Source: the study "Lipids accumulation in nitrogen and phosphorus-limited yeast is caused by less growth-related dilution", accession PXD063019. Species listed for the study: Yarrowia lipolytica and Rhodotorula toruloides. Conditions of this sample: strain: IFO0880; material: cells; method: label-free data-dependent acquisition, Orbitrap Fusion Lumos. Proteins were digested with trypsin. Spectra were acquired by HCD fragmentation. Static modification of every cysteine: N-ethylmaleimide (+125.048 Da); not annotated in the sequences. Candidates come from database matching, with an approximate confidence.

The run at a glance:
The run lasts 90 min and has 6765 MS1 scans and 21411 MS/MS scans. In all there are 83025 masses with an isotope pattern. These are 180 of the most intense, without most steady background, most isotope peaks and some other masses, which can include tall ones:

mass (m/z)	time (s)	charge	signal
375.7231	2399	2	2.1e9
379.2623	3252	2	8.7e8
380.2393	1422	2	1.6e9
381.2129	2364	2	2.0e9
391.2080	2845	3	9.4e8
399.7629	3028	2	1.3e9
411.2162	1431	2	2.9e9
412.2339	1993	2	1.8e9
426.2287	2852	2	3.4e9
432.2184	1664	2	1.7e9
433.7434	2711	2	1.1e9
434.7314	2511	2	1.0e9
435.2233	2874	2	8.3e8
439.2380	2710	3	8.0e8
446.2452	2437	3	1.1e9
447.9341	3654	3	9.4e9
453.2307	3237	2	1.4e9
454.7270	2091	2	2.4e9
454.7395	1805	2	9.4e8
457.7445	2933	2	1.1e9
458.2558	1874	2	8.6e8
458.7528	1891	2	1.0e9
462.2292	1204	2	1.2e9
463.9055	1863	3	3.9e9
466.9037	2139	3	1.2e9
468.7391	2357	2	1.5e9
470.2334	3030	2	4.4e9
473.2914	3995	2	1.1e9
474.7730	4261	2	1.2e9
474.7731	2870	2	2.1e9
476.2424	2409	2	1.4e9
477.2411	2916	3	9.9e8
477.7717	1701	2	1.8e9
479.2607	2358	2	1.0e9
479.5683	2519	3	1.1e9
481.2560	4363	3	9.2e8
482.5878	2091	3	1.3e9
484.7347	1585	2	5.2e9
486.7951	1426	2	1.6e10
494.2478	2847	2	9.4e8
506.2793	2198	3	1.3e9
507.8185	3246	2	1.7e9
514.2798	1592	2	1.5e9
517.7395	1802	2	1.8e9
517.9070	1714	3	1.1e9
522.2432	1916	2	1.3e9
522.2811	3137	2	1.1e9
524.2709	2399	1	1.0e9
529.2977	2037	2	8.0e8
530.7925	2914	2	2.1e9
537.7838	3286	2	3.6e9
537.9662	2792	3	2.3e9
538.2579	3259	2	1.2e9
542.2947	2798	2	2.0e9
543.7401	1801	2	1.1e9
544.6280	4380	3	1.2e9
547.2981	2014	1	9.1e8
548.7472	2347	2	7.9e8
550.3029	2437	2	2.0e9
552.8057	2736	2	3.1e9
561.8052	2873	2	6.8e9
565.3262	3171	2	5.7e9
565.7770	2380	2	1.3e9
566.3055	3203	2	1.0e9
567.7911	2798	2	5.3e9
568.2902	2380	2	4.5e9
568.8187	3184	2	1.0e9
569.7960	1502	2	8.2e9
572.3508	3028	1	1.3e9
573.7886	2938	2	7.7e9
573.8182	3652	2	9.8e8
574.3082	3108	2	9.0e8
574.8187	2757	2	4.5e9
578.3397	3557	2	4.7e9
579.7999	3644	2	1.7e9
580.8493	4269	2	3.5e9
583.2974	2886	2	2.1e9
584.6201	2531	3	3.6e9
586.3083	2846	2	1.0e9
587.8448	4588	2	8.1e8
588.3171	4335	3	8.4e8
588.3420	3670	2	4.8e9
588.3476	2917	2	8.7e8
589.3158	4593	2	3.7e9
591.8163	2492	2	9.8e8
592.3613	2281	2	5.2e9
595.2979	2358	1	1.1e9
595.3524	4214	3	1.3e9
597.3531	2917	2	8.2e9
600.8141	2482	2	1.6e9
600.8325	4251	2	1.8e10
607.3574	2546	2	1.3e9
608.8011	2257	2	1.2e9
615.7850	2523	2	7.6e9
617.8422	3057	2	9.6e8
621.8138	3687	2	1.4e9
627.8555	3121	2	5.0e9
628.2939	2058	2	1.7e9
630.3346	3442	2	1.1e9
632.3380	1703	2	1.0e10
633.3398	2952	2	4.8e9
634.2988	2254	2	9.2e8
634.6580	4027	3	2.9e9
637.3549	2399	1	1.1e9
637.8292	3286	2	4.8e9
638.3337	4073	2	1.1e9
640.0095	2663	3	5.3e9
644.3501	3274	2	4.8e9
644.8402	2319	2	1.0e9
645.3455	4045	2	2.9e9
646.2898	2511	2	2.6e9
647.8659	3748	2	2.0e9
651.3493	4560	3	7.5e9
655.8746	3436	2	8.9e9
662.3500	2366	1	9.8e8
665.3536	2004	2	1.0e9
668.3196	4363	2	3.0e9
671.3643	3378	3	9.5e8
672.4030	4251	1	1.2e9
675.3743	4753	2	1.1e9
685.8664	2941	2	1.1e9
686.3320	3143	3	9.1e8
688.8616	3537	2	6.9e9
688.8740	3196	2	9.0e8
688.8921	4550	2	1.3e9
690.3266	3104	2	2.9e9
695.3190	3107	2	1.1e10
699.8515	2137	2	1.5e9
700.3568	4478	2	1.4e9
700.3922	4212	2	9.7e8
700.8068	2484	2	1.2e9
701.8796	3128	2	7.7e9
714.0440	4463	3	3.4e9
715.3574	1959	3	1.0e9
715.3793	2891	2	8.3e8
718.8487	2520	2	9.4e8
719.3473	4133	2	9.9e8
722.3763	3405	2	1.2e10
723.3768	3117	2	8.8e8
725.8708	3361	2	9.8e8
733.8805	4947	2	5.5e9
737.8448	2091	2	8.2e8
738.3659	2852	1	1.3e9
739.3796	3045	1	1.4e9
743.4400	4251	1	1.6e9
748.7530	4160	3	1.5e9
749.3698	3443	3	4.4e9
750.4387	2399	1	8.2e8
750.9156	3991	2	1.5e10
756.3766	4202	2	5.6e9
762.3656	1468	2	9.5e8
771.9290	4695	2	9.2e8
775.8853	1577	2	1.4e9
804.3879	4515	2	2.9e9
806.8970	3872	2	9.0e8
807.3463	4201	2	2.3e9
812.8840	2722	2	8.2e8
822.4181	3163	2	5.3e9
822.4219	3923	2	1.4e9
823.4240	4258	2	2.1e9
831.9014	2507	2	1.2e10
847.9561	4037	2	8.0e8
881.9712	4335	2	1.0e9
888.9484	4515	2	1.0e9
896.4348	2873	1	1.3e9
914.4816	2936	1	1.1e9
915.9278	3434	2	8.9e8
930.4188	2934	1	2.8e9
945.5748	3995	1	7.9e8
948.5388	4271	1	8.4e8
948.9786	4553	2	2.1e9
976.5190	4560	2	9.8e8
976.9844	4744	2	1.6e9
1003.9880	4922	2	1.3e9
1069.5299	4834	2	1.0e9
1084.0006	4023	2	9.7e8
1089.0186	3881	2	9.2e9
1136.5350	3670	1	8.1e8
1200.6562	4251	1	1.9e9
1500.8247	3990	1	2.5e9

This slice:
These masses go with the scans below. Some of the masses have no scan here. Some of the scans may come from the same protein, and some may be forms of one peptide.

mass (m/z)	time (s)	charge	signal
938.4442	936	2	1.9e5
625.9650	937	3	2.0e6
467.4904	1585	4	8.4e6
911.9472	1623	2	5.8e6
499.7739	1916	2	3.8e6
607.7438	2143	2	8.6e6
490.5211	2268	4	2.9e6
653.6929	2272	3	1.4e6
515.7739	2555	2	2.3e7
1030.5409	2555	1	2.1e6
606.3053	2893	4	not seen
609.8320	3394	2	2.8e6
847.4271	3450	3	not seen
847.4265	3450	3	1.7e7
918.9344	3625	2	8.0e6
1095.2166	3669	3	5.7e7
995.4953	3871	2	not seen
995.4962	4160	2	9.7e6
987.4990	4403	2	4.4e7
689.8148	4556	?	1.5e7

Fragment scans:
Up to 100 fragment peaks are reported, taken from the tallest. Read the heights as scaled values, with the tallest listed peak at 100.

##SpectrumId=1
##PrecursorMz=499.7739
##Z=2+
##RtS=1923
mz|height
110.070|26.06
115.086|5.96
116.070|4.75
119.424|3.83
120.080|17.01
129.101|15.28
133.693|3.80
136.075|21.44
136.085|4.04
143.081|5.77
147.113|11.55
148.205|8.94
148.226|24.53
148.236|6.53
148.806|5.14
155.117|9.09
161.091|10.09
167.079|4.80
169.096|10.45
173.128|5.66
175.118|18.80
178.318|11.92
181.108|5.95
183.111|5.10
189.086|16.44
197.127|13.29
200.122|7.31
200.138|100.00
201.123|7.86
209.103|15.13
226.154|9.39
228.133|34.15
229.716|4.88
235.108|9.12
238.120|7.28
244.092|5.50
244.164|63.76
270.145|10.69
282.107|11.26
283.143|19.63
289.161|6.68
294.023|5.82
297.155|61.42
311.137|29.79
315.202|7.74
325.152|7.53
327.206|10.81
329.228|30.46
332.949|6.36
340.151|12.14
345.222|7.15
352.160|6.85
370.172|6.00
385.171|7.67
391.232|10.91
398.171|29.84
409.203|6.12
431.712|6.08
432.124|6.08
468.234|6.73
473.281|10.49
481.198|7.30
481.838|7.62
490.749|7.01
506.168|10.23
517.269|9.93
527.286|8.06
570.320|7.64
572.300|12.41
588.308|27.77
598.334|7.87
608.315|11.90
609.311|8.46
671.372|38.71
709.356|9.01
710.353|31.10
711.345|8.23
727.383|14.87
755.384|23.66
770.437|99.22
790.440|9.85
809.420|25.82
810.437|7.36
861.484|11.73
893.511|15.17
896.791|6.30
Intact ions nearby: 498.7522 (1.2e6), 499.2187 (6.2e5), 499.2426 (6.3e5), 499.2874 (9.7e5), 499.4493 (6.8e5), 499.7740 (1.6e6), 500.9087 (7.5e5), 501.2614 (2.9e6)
Best candidate: HAANTLFPK
Match probability: 98%
Alternative assignments: none found
Source protein: BY PROTMAP: gi|342320734|gb|EGU12673.1| Proteophosphoglycan ppg4 [Rhodotorula glutinis ATCC 204091] (FGENESH: predicted gene_1.530, A0A0K3C4U4)
Peak annotations: 147.113 = y(1)+; 244.164 = y(2)+; 391.232 = y(3)+; 790.440 = y(7)+; 861.484 = y(8)+; 209.103 = b(2)+; 608.315 = b(6)+; 755.384 = b(7)+; 129.101 = y(1)-H2O+; 226.154 = y(2)-H2O+; 189.086 = b(4)-NH3++; 181.108 = a(2)+; 727.383 = a(7)+; 110.070 = immonium H; 120.080 = immonium F

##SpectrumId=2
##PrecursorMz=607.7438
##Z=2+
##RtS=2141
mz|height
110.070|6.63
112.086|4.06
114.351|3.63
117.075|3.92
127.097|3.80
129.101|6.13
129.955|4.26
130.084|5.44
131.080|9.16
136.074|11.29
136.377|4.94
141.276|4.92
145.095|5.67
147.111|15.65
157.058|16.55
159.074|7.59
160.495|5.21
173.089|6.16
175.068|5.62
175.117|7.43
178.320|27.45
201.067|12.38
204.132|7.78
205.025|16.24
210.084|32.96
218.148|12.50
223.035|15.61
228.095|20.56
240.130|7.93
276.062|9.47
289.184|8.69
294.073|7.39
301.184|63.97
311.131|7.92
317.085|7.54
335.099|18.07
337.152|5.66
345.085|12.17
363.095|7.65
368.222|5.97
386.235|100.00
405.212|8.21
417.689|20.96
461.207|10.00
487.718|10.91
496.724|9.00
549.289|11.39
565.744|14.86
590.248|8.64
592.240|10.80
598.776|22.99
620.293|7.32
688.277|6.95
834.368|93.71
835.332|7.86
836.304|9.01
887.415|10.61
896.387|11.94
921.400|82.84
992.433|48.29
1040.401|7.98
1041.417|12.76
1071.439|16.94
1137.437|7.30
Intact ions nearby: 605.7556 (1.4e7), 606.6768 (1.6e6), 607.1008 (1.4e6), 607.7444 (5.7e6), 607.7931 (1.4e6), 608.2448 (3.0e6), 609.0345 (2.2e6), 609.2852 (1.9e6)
Best candidate: no reliable match

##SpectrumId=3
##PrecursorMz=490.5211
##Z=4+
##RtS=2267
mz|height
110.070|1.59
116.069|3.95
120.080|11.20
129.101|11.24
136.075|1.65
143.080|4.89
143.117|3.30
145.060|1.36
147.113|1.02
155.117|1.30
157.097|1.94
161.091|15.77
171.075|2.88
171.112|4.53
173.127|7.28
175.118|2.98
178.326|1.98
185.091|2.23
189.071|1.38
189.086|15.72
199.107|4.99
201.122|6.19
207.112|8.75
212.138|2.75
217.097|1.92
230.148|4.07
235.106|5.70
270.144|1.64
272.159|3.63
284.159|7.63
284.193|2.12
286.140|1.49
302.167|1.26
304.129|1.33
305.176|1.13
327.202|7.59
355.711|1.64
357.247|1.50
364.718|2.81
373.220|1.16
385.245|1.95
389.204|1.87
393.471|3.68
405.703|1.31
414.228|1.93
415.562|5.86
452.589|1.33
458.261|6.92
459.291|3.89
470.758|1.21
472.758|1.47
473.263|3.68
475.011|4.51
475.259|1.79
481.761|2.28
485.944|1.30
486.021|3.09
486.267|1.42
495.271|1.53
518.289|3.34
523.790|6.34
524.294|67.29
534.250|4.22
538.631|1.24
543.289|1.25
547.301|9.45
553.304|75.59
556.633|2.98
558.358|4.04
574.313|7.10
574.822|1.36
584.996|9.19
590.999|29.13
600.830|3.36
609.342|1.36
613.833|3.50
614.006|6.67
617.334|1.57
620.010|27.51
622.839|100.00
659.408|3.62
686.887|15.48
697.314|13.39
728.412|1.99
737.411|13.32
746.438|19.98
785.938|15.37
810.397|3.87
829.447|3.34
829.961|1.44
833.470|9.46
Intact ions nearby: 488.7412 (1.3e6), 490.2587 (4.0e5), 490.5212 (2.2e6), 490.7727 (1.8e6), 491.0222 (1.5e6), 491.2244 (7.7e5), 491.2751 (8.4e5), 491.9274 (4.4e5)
Best candidate: TSLSPTKPTTFATPRPTR
Match probability: 99%
Alternative assignments: none found
Source protein: FGENESH: predicted gene_2.1 protein (FGENESH: predicted gene_2.1, A0A0K3CCS8)
Peak annotations: 175.118 = y(1)+; 373.220 = y(3)+; 473.263 = y(8)++; 523.790 = y(9)++; 574.313 = y(10)++; 622.839 = y(11)++; 415.562 = y(11)+++; 686.887 = y(12)++; 458.261 = y(12)+++; 737.411 = y(13)++; 785.938 = y(14)++; 524.294 = y(14)+++; 829.447 = y(15)++; 553.304 = y(15)+++; 590.999 = y(16)+++; 620.010 = y(17)+++; 189.086 = b(2)+; 302.167 = b(3)+; 389.204 = b(4)+; 609.342 = y(5)-NH3+; 305.176 = y(5)-NH3++; 613.833 = y(11)-H2O++; 728.412 = y(13)-H2O++; 171.075 = b(2)-H2O+; 284.159 = b(3)-H2O+; 161.091 = a(2)+; 486.021 = prec-H2O++++; 486.267 = prec-NH3++++; 157.097 = internal-SP-CO; 171.112 = internal-PT-CO; 173.127 = internal-SL-CO; 185.091 = internal-SP; 199.107 = internal-PT; 201.122 = internal-SL; 212.138 = internal-TK-H2O; 230.148 = internal-TK; 270.144 = internal-ATP; 286.140 = internal-SPT; 327.202 = internal-PTK; 120.080 = immonium F

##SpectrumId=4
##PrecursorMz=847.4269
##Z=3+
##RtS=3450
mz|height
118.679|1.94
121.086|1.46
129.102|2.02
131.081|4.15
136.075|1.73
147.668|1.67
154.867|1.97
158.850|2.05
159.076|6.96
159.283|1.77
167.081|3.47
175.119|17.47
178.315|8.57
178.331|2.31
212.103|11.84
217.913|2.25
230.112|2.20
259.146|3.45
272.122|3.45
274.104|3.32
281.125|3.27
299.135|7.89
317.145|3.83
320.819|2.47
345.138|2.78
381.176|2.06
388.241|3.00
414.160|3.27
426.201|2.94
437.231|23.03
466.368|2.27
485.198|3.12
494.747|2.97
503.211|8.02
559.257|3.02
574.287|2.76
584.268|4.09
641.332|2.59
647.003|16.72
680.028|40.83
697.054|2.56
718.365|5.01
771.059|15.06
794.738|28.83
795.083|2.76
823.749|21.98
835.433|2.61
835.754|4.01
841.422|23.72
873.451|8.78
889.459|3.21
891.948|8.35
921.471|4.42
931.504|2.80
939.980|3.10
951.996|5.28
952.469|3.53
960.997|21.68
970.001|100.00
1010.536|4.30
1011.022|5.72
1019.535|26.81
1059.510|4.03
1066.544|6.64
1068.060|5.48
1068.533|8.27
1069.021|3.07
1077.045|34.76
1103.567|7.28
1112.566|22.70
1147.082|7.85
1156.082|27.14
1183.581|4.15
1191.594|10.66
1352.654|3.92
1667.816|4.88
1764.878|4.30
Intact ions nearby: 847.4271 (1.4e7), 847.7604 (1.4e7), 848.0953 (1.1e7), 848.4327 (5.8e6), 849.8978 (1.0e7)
Best candidate: ASASADVPQVVIREEDNLEEGRR
Match probability: 99%
Alternative assignments: none found
Source protein: BY PROTMAP: gi|342320734|gb|EGU12673.1| Proteophosphoglycan ppg4 [Rhodotorula glutinis ATCC 204091] (FGENESH: predicted gene_1.530, A0A0K3C4U4)
Peak annotations: 175.119 = y(1)+; 388.241 = y(3)+; 259.146 = y(4)++; 873.451 = y(7)+; 437.231 = y(7)++; 494.747 = y(8)++; 559.257 = y(9)++; 921.471 = y(15)++; 970.001 = y(16)++; 1019.535 = y(17)++; 1077.045 = y(18)++; 1112.566 = y(19)++; 1156.082 = y(20)++; 771.059 = y(20)+++; 1191.594 = y(21)++; 794.738 = y(21)+++; 823.749 = y(22)+++; 159.076 = b(2)+; 230.112 = b(3)+; 317.145 = b(4)+; 503.211 = b(6)+; 1667.816 = b(16)+; 1183.581 = b(22)++; 960.997 = y(16)-H2O++; 1010.536 = y(17)-H2O++; 1011.022 = y(17)-NH3++; 1068.533 = y(18)-NH3++; 1103.567 = y(19)-H2O++; 1147.082 = y(20)-H2O++; 212.103 = b(3)-H2O+; 299.135 = b(4)-H2O+; 485.198 = b(6)-H2O+; 584.268 = b(7)-H2O+; 131.081 = a(2)+; 841.422 = prec-H2O+++; 274.104 = internal-SAD; 345.138 = internal-ASAD

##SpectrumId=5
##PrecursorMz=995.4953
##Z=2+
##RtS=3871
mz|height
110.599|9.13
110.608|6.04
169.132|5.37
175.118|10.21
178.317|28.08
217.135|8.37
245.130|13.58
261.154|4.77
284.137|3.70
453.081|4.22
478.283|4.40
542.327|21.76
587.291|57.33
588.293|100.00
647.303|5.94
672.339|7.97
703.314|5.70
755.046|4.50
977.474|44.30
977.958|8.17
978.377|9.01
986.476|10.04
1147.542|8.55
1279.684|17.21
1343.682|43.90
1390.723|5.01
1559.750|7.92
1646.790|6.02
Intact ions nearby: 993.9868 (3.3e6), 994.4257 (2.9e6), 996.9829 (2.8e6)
Best candidate: LMVSSEPVSEELM[Oxidation]PIANK
Match probability: 90%
Alternative assignments: none found
Source protein: RHTO0S04e08196g1_1 (RHTO0S_04e08196g, A0A061AQ72)
Peak annotations: 261.154 = y(2)+; 542.327 = y(5)+; 1343.682 = y(12)+; 672.339 = y(12)++; 1559.750 = y(14)+; 1646.790 = y(15)+; 245.130 = b(2)+; 647.303 = b(6)+; 1279.684 = y(12)-CH4SO+; 217.135 = a(2)+; 986.476 = prec-H2O++

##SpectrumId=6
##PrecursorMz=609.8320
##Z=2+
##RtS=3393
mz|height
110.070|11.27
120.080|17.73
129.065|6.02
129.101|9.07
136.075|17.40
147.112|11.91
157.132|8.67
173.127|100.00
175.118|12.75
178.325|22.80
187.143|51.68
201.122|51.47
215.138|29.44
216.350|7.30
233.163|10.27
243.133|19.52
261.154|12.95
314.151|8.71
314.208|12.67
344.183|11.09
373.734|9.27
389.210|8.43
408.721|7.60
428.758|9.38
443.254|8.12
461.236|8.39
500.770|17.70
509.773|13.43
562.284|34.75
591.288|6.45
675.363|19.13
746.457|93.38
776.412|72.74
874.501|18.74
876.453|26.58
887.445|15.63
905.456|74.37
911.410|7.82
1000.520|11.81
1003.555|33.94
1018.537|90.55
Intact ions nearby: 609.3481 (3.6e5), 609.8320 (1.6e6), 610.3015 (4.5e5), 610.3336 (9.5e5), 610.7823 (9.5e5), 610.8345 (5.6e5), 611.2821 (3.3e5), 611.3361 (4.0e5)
Best candidate: SIIETLTAENK
Match probability: 99%
Alternative assignments: none found
Source protein: FGENESH: predicted gene_2.1 protein (FGENESH: predicted gene_2.1, A0A0K3CCS8)
Peak annotations: 147.112 = y(1)+; 261.154 = y(2)+; 461.236 = y(4)+; 562.284 = y(5)+; 675.363 = y(6)+; 776.412 = y(7)+; 905.456 = y(8)+; 1018.537 = y(9)+; 509.773 = y(9)++; 201.122 = b(2)+; 314.208 = b(3)+; 443.254 = b(4)+; 129.101 = y(1)-H2O+; 887.445 = y(8)-H2O+; 1000.520 = y(9)-H2O+; 500.770 = y(9)-H2O++; 173.127 = a(2)+; 187.143 = internal-TL-CO; 215.138 = internal-TL; 243.133 = internal-IE; 344.183 = internal-IET

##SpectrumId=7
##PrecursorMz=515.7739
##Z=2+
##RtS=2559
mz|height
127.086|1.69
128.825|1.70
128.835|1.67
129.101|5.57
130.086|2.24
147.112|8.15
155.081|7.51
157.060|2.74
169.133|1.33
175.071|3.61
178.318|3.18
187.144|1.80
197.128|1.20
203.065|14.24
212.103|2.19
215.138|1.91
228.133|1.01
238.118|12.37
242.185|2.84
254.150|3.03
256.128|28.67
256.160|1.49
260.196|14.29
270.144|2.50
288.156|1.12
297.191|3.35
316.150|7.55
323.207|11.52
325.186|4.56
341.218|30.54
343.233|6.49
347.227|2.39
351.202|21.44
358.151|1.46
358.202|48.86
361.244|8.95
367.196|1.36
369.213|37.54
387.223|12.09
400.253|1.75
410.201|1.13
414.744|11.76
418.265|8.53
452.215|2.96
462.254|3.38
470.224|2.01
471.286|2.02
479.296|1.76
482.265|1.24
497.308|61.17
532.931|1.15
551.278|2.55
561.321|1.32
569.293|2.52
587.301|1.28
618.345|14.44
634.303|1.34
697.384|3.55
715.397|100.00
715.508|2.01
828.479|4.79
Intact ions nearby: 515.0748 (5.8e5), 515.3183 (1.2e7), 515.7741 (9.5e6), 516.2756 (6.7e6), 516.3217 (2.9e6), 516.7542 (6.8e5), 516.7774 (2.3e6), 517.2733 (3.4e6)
Best candidate: SDLPGVDTVK
Match probability: 99%
Alternative assignments: none found
Source protein: Casein kinase II subunit beta (AAT19DRAFT_9920, A0A2T0A1E3)
Peak annotations: 147.112 = y(1)+; 347.227 = y(3)+; 462.254 = y(4)+; 561.321 = y(5)+; 618.345 = y(6)+; 715.397 = y(7)+; 358.202 = y(7)++; 828.479 = y(8)+; 414.744 = y(8)++; 203.065 = b(2)+; 316.150 = b(3)+; 470.224 = b(5)+; 569.293 = b(6)+; 129.101 = y(1)-H2O+; 130.086 = y(1)-NH3+; 697.384 = y(7)-H2O+; 452.215 = b(5)-H2O+; 551.278 = b(6)-H2O+; 175.071 = a(2)+; 288.156 = a(3)+; 127.086 = internal-PG-CO; 155.081 = internal-PG; 254.150 = internal-PGV

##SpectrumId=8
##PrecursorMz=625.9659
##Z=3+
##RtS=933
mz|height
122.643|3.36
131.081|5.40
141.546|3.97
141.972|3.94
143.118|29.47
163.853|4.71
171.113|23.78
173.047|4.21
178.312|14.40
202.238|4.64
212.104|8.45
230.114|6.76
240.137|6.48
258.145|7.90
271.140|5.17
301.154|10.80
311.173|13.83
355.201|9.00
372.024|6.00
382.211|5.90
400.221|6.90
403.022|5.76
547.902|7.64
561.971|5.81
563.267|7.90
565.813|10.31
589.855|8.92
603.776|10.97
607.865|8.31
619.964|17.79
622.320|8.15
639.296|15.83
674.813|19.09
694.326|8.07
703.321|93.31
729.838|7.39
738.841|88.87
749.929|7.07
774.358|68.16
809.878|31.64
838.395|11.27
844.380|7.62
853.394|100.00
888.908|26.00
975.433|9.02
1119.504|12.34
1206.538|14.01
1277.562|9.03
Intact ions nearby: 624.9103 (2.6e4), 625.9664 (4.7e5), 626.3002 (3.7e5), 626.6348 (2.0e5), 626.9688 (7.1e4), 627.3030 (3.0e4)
Best candidate: VASAAAGAASGSHTDSTTGTR
Match probability: 99%
Alternative assignments: none found
Source protein: Allergen (FGENESH: predicted gene_8.190, A0A0K3CFI0)
Peak annotations: 622.320 = y(6)+; 838.395 = y(8)+; 975.433 = y(9)+; 1119.504 = y(11)+; 1206.538 = y(12)+; 603.776 = y(12)++; 1277.562 = y(13)+; 639.296 = y(13)++; 674.813 = y(14)++; 703.321 = y(15)++; 738.841 = y(16)++; 774.358 = y(17)++; 809.878 = y(18)++; 853.394 = y(19)++; 888.908 = y(20)++; 171.113 = b(2)+; 258.145 = b(3)+; 400.221 = b(5)+; 694.326 = y(15)-H2O++; 729.838 = y(16)-H2O++; 844.380 = y(19)-H2O++; 240.137 = b(3)-H2O+; 311.173 = b(4)-H2O+; 382.211 = b(5)-H2O+; 143.118 = a(2)+; 619.964 = prec-H2O+++; 212.104 = internal-ASA-H2O; 230.114 = internal-ASA; 271.140 = internal-AAAG; 301.154 = internal-ASAA

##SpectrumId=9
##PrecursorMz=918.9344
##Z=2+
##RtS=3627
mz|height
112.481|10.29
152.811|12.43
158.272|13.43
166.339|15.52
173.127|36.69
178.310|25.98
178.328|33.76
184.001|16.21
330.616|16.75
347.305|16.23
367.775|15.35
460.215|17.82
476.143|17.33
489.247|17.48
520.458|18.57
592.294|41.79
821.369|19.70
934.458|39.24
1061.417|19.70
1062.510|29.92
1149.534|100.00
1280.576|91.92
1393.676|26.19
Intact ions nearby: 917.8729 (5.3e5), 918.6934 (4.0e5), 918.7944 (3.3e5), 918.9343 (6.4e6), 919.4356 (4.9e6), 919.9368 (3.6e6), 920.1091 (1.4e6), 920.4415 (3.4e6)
Best candidate: TVENLMSQLDNPSSSSK
Match probability: 90%
Alternative assignments: none found
Source protein: FGENESH: predicted gene_2.1 protein (FGENESH: predicted gene_2.1, A0A0K3CCS8)
Peak annotations: 592.294 = y(6)+; 821.369 = y(8)+; 934.458 = y(9)+; 1062.510 = y(10)+; 1149.534 = y(11)+; 1280.576 = y(12)+; 1393.676 = y(13)+; 173.127 = a(2)+

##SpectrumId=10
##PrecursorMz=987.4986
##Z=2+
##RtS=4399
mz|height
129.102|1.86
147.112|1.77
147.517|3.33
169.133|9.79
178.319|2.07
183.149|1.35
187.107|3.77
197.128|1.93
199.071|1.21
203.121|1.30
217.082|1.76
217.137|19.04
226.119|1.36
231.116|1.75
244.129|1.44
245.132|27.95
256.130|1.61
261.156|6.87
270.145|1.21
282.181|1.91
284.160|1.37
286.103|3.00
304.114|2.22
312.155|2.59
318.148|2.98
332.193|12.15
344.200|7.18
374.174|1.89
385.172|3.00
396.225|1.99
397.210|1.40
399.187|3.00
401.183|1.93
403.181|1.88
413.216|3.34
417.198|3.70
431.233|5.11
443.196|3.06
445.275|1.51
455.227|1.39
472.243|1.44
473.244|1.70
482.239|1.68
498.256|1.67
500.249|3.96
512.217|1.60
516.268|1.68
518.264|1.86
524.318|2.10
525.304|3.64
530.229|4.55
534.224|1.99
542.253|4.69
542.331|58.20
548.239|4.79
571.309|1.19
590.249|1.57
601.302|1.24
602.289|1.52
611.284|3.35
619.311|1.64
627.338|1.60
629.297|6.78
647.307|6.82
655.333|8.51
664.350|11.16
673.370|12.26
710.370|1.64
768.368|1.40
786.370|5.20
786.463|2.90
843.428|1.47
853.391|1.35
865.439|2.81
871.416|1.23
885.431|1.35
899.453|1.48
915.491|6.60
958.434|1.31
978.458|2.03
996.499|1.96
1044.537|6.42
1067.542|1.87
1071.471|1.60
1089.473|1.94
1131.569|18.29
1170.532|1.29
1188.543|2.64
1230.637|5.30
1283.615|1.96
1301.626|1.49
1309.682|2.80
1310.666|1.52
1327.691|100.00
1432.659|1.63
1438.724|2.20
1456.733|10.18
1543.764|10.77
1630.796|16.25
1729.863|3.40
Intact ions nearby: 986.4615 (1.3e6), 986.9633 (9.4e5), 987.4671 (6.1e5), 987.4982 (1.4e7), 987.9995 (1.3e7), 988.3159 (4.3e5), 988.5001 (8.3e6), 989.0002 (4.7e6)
Compared with scan 5, the neutral mass is about 15.99 Da lighter. The peaks in common include that scan's b(2)+, b(6)+, y(2)+ and y(5)+. Shifted by that mass, divided by the ion's charge: scan 5's y(12)+ to 1327.691, y(12)++ to 664.350, y(14)+ to 1543.764, y(15)+ to 1630.796.
Best candidate: LMVSSEPVSEELMPIANK
Match probability: 99%
Alternative assignments: none found
Source protein: RHTO0S04e08196g1_1 (RHTO0S_04e08196g, A0A061AQ72)
Peak annotations: 147.112 = y(1)+; 261.156 = y(2)+; 332.193 = y(3)+; 445.275 = y(4)+; 542.331 = y(5)+; 673.370 = y(6)+; 915.491 = y(8)+; 1044.537 = y(9)+; 1131.569 = y(10)+; 1230.637 = y(11)+; 1327.691 = y(12)+; 664.350 = y(12)++; 1456.733 = y(13)+; 1543.764 = y(14)+; 1630.796 = y(15)+; 1729.863 = y(16)+; 865.439 = y(16)++; 245.132 = b(2)+; 344.200 = b(3)+; 431.233 = b(4)+; 518.264 = b(5)+; 647.307 = b(6)+; 843.428 = b(8)+; 1188.543 = b(11)+; 1301.626 = b(12)+; 1432.659 = b(13)+; 129.102 = y(1)-H2O+; 244.129 = y(2)-NH3+; 525.304 = y(5)-NH3+; 1309.682 = y(12)-H2O+; 1310.666 = y(12)-NH3+; 1438.724 = y(13)-H2O+; 500.249 = b(5)-H2O+; 629.297 = b(6)-H2O+; 1170.532 = b(11)-H2O+; 1283.615 = b(12)-H2O+; 217.137 = a(2)+; 619.311 = a(6)+; 169.133 = internal-PV-CO; 187.107 = internal-VS; 197.128 = internal-PV; 199.071 = internal-SE-H2O; 203.121 = internal-MV-CO; 217.082 = internal-SE; 231.116 = internal-MV; 282.181 = internal-PIA; 284.160 = internal-PVS; 286.103 = internal-SSE-H2O; 304.114 = internal-SSE; 318.148 = internal-MVS; 374.174 = internal-ELM; 396.225 = internal-PIAN; 403.181 = internal-VSSE; 655.333 = internal-PVSEEL

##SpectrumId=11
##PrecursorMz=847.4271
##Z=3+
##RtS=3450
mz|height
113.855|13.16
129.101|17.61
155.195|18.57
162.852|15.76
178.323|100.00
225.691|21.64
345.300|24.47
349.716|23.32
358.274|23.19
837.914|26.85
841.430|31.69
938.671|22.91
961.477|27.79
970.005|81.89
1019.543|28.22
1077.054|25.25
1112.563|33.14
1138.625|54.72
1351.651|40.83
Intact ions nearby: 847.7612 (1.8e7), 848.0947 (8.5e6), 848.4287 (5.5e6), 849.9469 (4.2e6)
The same precursor as scan 4 and at about the same time. The peaks in common include scan 4's y(16)++, y(17)++, y(18)++ and y(19)++.
Best candidate: ASASADVPQVVIREEDNLEEGRR
Match probability: 60%
Alternative assignments: none found
Source protein: BY PROTMAP: gi|342320734|gb|EGU12673.1| Proteophosphoglycan ppg4 [Rhodotorula glutinis ATCC 204091] (FGENESH: predicted gene_1.530, A0A0K3C4U4), if the peptide is right
Peak annotations: 970.005 = y(16)++; 1019.543 = y(17)++; 1077.054 = y(18)++; 1112.563 = y(19)++; 1138.625 = b(12)+; 961.477 = y(16)-NH3++; 841.430 = prec-H2O+++

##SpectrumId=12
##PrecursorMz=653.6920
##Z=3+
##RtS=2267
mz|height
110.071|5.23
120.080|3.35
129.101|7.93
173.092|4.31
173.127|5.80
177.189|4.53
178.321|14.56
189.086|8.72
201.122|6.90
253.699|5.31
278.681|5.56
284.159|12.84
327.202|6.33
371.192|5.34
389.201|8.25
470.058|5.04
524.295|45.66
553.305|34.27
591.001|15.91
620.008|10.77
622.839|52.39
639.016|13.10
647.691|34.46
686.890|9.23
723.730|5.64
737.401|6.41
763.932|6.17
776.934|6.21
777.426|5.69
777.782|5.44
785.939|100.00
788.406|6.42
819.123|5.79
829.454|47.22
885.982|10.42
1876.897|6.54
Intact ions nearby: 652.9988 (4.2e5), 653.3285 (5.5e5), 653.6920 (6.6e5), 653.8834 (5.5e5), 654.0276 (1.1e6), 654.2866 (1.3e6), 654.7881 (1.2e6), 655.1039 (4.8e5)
Same neutral mass as scan 3, at another charge and at about the same time. Shared peaks include scan 3's y(11)++, y(12)++, y(13)++, y(14)++, y(15)++, y(15)+++, y(16)+++ and y(17)+++.
Best candidate: TSLSPTKPTTFATPRPTR
Match probability: 90%
Alternative assignments: none found
Source protein: FGENESH: predicted gene_2.1 protein (FGENESH: predicted gene_2.1, A0A0K3CCS8)
Peak annotations: 622.839 = y(11)++; 686.890 = y(12)++; 737.401 = y(13)++; 785.939 = y(14)++; 829.454 = y(15)++; 553.305 = y(15)+++; 885.982 = y(16)++; 591.001 = y(16)+++; 620.008 = y(17)+++; 189.086 = b(2)+; 389.201 = b(4)+; 776.934 = y(14)-H2O++; 777.426 = y(14)-NH3++; 284.159 = b(3)-H2O+; 371.192 = b(4)-H2O+; 647.691 = prec-H2O+++; 173.092 = internal-AT; 173.127 = internal-SL-CO; 201.122 = internal-SL; 327.202 = internal-PTK; 120.080 = immonium F

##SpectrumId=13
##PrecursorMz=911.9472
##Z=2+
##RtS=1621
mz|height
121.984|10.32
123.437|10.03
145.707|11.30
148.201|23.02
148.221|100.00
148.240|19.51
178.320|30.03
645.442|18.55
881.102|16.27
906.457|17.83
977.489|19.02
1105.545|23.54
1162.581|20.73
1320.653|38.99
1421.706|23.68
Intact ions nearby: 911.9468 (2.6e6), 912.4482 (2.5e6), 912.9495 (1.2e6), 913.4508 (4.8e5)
Best candidate: GTTAATGTGGAATSSTGAGIGR
Match probability: 90%
Alternative assignments: none found
Source protein: Allergen (FGENESH: predicted gene_8.190, A0A0K3CFI0)
Peak annotations: 906.457 = y(10)+; 977.489 = y(11)+; 1105.545 = y(13)+; 1162.581 = y(14)+; 1320.653 = y(16)+; 1421.706 = y(17)+

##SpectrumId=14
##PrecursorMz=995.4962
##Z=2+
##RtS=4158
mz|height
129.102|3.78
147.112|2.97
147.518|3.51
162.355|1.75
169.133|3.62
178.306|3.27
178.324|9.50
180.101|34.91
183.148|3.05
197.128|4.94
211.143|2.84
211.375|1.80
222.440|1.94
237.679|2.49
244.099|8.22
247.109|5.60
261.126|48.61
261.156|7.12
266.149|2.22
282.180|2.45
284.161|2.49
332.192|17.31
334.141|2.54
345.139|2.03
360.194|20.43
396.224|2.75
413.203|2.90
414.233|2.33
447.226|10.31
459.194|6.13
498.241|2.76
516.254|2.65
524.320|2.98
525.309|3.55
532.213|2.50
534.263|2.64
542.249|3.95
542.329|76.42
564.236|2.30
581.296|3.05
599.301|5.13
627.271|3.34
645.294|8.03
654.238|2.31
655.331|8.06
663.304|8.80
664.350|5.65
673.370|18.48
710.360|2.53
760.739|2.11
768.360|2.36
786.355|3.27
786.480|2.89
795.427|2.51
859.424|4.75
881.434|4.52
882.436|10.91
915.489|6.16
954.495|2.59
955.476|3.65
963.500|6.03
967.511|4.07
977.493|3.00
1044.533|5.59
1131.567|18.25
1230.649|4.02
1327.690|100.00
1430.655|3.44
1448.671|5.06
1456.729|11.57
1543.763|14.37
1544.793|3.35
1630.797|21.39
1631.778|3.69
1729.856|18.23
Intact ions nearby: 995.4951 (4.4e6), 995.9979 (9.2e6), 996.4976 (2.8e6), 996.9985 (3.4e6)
Relative to scan 10, the neutral mass is about 16.00 Da heavier. Shared peaks include scan 10's y(9)+, y(10)+, y(11)+, y(12)+, y(12)++, y(13)+, y(14)+ and y(15)+. Shifted by that mass: scan 10's b(2)+ to 261.126, b(3)+ to 360.194, b(4)+ to 447.226, b(5)+ to 534.263, b(6)+ to 663.304.
Best candidate: LM[Oxidation]VSSEPVSEELMPIANK
Match probability: 99%
Alternative assignments: none found
Source protein: RHTO0S04e08196g1_1 (RHTO0S_04e08196g, A0A061AQ72)
Peak annotations: 147.112 = y(1)+; 261.156 = y(2)+; 332.192 = y(3)+; 542.329 = y(5)+; 673.370 = y(6)+; 915.489 = y(8)+; 1044.533 = y(9)+; 1131.567 = y(10)+; 1230.649 = y(11)+; 1327.690 = y(12)+; 664.350 = y(12)++; 1456.729 = y(13)+; 1543.763 = y(14)+; 1630.797 = y(15)+; 261.126 = b(2)+; 360.194 = b(3)+; 447.226 = b(4)+; 534.263 = b(5)+; 663.304 = b(6)+; 859.424 = b(8)+; 1448.671 = b(13)+; 1729.856 = b(16)+; 129.102 = y(1)-H2O+; 525.309 = y(5)-NH3+; 197.128 = b(2)-CH4SO+; 516.254 = b(5)-H2O+; 599.301 = b(6)-CH4SO+; 645.294 = b(6)-H2O+; 795.427 = b(8)-CH4SO+; 1430.655 = b(13)-H2O+; 963.500 = prec-CH4SO++; 183.148 = internal-PI-CO; 211.143 = internal-PI; 247.109 = internal-M[Oxidation]V; 266.149 = internal-PVS-H2O; 282.180 = internal-PIA; 284.161 = internal-PVS; 334.141 = internal-M[Oxidation]VS; 396.224 = internal-PIAN; 413.203 = internal-SEPV; 542.249 = internal-PVSEE; 655.331 = internal-PVSEEL

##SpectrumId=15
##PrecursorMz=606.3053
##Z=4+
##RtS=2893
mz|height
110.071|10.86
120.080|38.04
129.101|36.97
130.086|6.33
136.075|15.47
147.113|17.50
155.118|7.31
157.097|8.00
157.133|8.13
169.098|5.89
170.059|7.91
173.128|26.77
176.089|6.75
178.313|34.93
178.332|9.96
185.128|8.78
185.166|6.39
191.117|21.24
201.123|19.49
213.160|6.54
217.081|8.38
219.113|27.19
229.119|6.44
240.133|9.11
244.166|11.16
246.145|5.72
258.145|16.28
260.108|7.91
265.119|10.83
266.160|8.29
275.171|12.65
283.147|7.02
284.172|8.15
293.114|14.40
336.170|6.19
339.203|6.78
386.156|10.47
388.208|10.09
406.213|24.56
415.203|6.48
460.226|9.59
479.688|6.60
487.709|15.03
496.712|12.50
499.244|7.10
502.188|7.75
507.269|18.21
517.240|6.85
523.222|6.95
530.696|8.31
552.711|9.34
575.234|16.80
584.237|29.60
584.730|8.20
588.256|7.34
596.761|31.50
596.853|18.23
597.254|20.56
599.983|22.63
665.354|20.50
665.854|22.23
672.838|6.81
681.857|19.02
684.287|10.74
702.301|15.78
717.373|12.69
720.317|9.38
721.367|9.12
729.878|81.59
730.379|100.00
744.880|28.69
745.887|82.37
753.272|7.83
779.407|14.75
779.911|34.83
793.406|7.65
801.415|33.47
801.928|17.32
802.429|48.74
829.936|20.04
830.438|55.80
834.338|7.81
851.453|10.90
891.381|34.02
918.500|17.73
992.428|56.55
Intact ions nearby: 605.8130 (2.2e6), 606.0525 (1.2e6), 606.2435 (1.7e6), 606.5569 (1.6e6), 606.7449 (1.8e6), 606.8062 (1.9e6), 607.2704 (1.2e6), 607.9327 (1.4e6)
Best candidate: none found

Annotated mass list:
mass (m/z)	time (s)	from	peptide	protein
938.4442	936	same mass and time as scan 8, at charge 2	VASAAAGAASGSHTDSTTGTR	Allergen (A0A0K3CFI0)
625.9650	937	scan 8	VASAAAGAASGSHTDSTTGTR	Allergen (A0A0K3CFI0)
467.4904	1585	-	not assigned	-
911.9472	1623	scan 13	GTTAATGTGGAATSSTGAGIGR	Allergen (A0A0K3CFI0)
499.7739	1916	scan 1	HAANTLFPK	BY PROTMAP: gi|342320734|gb|EGU12673.1| Proteophosphoglycan ppg4 [Rhodotorula glutinis ATCC 204091] (A0A0K3C4U4)
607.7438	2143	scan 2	not assigned	-
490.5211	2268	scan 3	TSLSPTKPTTFATPRPTR	FGENESH: predicted gene_2.1 protein (A0A0K3CCS8)
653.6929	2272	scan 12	TSLSPTKPTTFATPRPTR	FGENESH: predicted gene_2.1 protein (A0A0K3CCS8)
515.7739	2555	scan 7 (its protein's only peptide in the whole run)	SDLPGVDTVK	Casein kinase II subunit beta (A0A2T0A1E3) (rests on one peptide)
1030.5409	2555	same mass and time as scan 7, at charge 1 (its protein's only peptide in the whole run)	SDLPGVDTVK	Casein kinase II subunit beta (A0A2T0A1E3) (rests on one peptide)
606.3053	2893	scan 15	not assigned	-
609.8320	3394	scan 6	SIIETLTAENK	FGENESH: predicted gene_2.1 protein (A0A0K3CCS8)
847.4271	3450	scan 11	ASASADVPQVVIREEDNLEEGRR (uncertain)	BY PROTMAP: gi|342320734|gb|EGU12673.1| Proteophosphoglycan ppg4 [Rhodotorula glutinis ATCC 204091] (A0A0K3C4U4), if the peptide is right
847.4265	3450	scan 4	ASASADVPQVVIREEDNLEEGRR	BY PROTMAP: gi|342320734|gb|EGU12673.1| Proteophosphoglycan ppg4 [Rhodotorula glutinis ATCC 204091] (A0A0K3C4U4)
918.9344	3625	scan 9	TVENLMSQLDNPSSSSK	FGENESH: predicted gene_2.1 protein (A0A0K3CCS8)
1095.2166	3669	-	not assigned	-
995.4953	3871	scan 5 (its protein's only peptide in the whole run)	LMVSSEPVSEELM[Oxidation]PIANK	RHTO0S04e08196g1_1 (A0A061AQ72) (rests on one peptide)
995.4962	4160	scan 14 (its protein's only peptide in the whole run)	LM[Oxidation]VSSEPVSEELMPIANK	RHTO0S04e08196g1_1 (A0A061AQ72) (rests on one peptide)
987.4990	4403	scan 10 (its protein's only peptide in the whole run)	LMVSSEPVSEELMPIANK	RHTO0S04e08196g1_1 (A0A061AQ72) (rests on one peptide)
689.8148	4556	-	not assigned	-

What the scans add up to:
- Scans 1 and 4: 2 peptides of BY PROTMAP: gi|342320734|gb|EGU12673.1| Proteophosphoglycan ppg4 [Rhodotorula glutinis ATCC 204091] (FGENESH: predicted gene_1.530, A0A0K3C4U4). These scans cover residues 98-106 and 434-456 of its 1547 residues. Scan 11 may belong here too.
- Scans 3, 6, 9 and 12: 3 peptides of FGENESH: predicted gene_2.1 protein (FGENESH: predicted gene_2.1, A0A0K3CCS8). These scans cover residues 297-314, 862-872 and 898-914 of its 1085 residues.
- Scans 8 and 13: 2 peptides of Allergen (FGENESH: predicted gene_8.190, A0A0K3CFI0). These scans cover residues 75-95 and 403-424 of its 436 residues.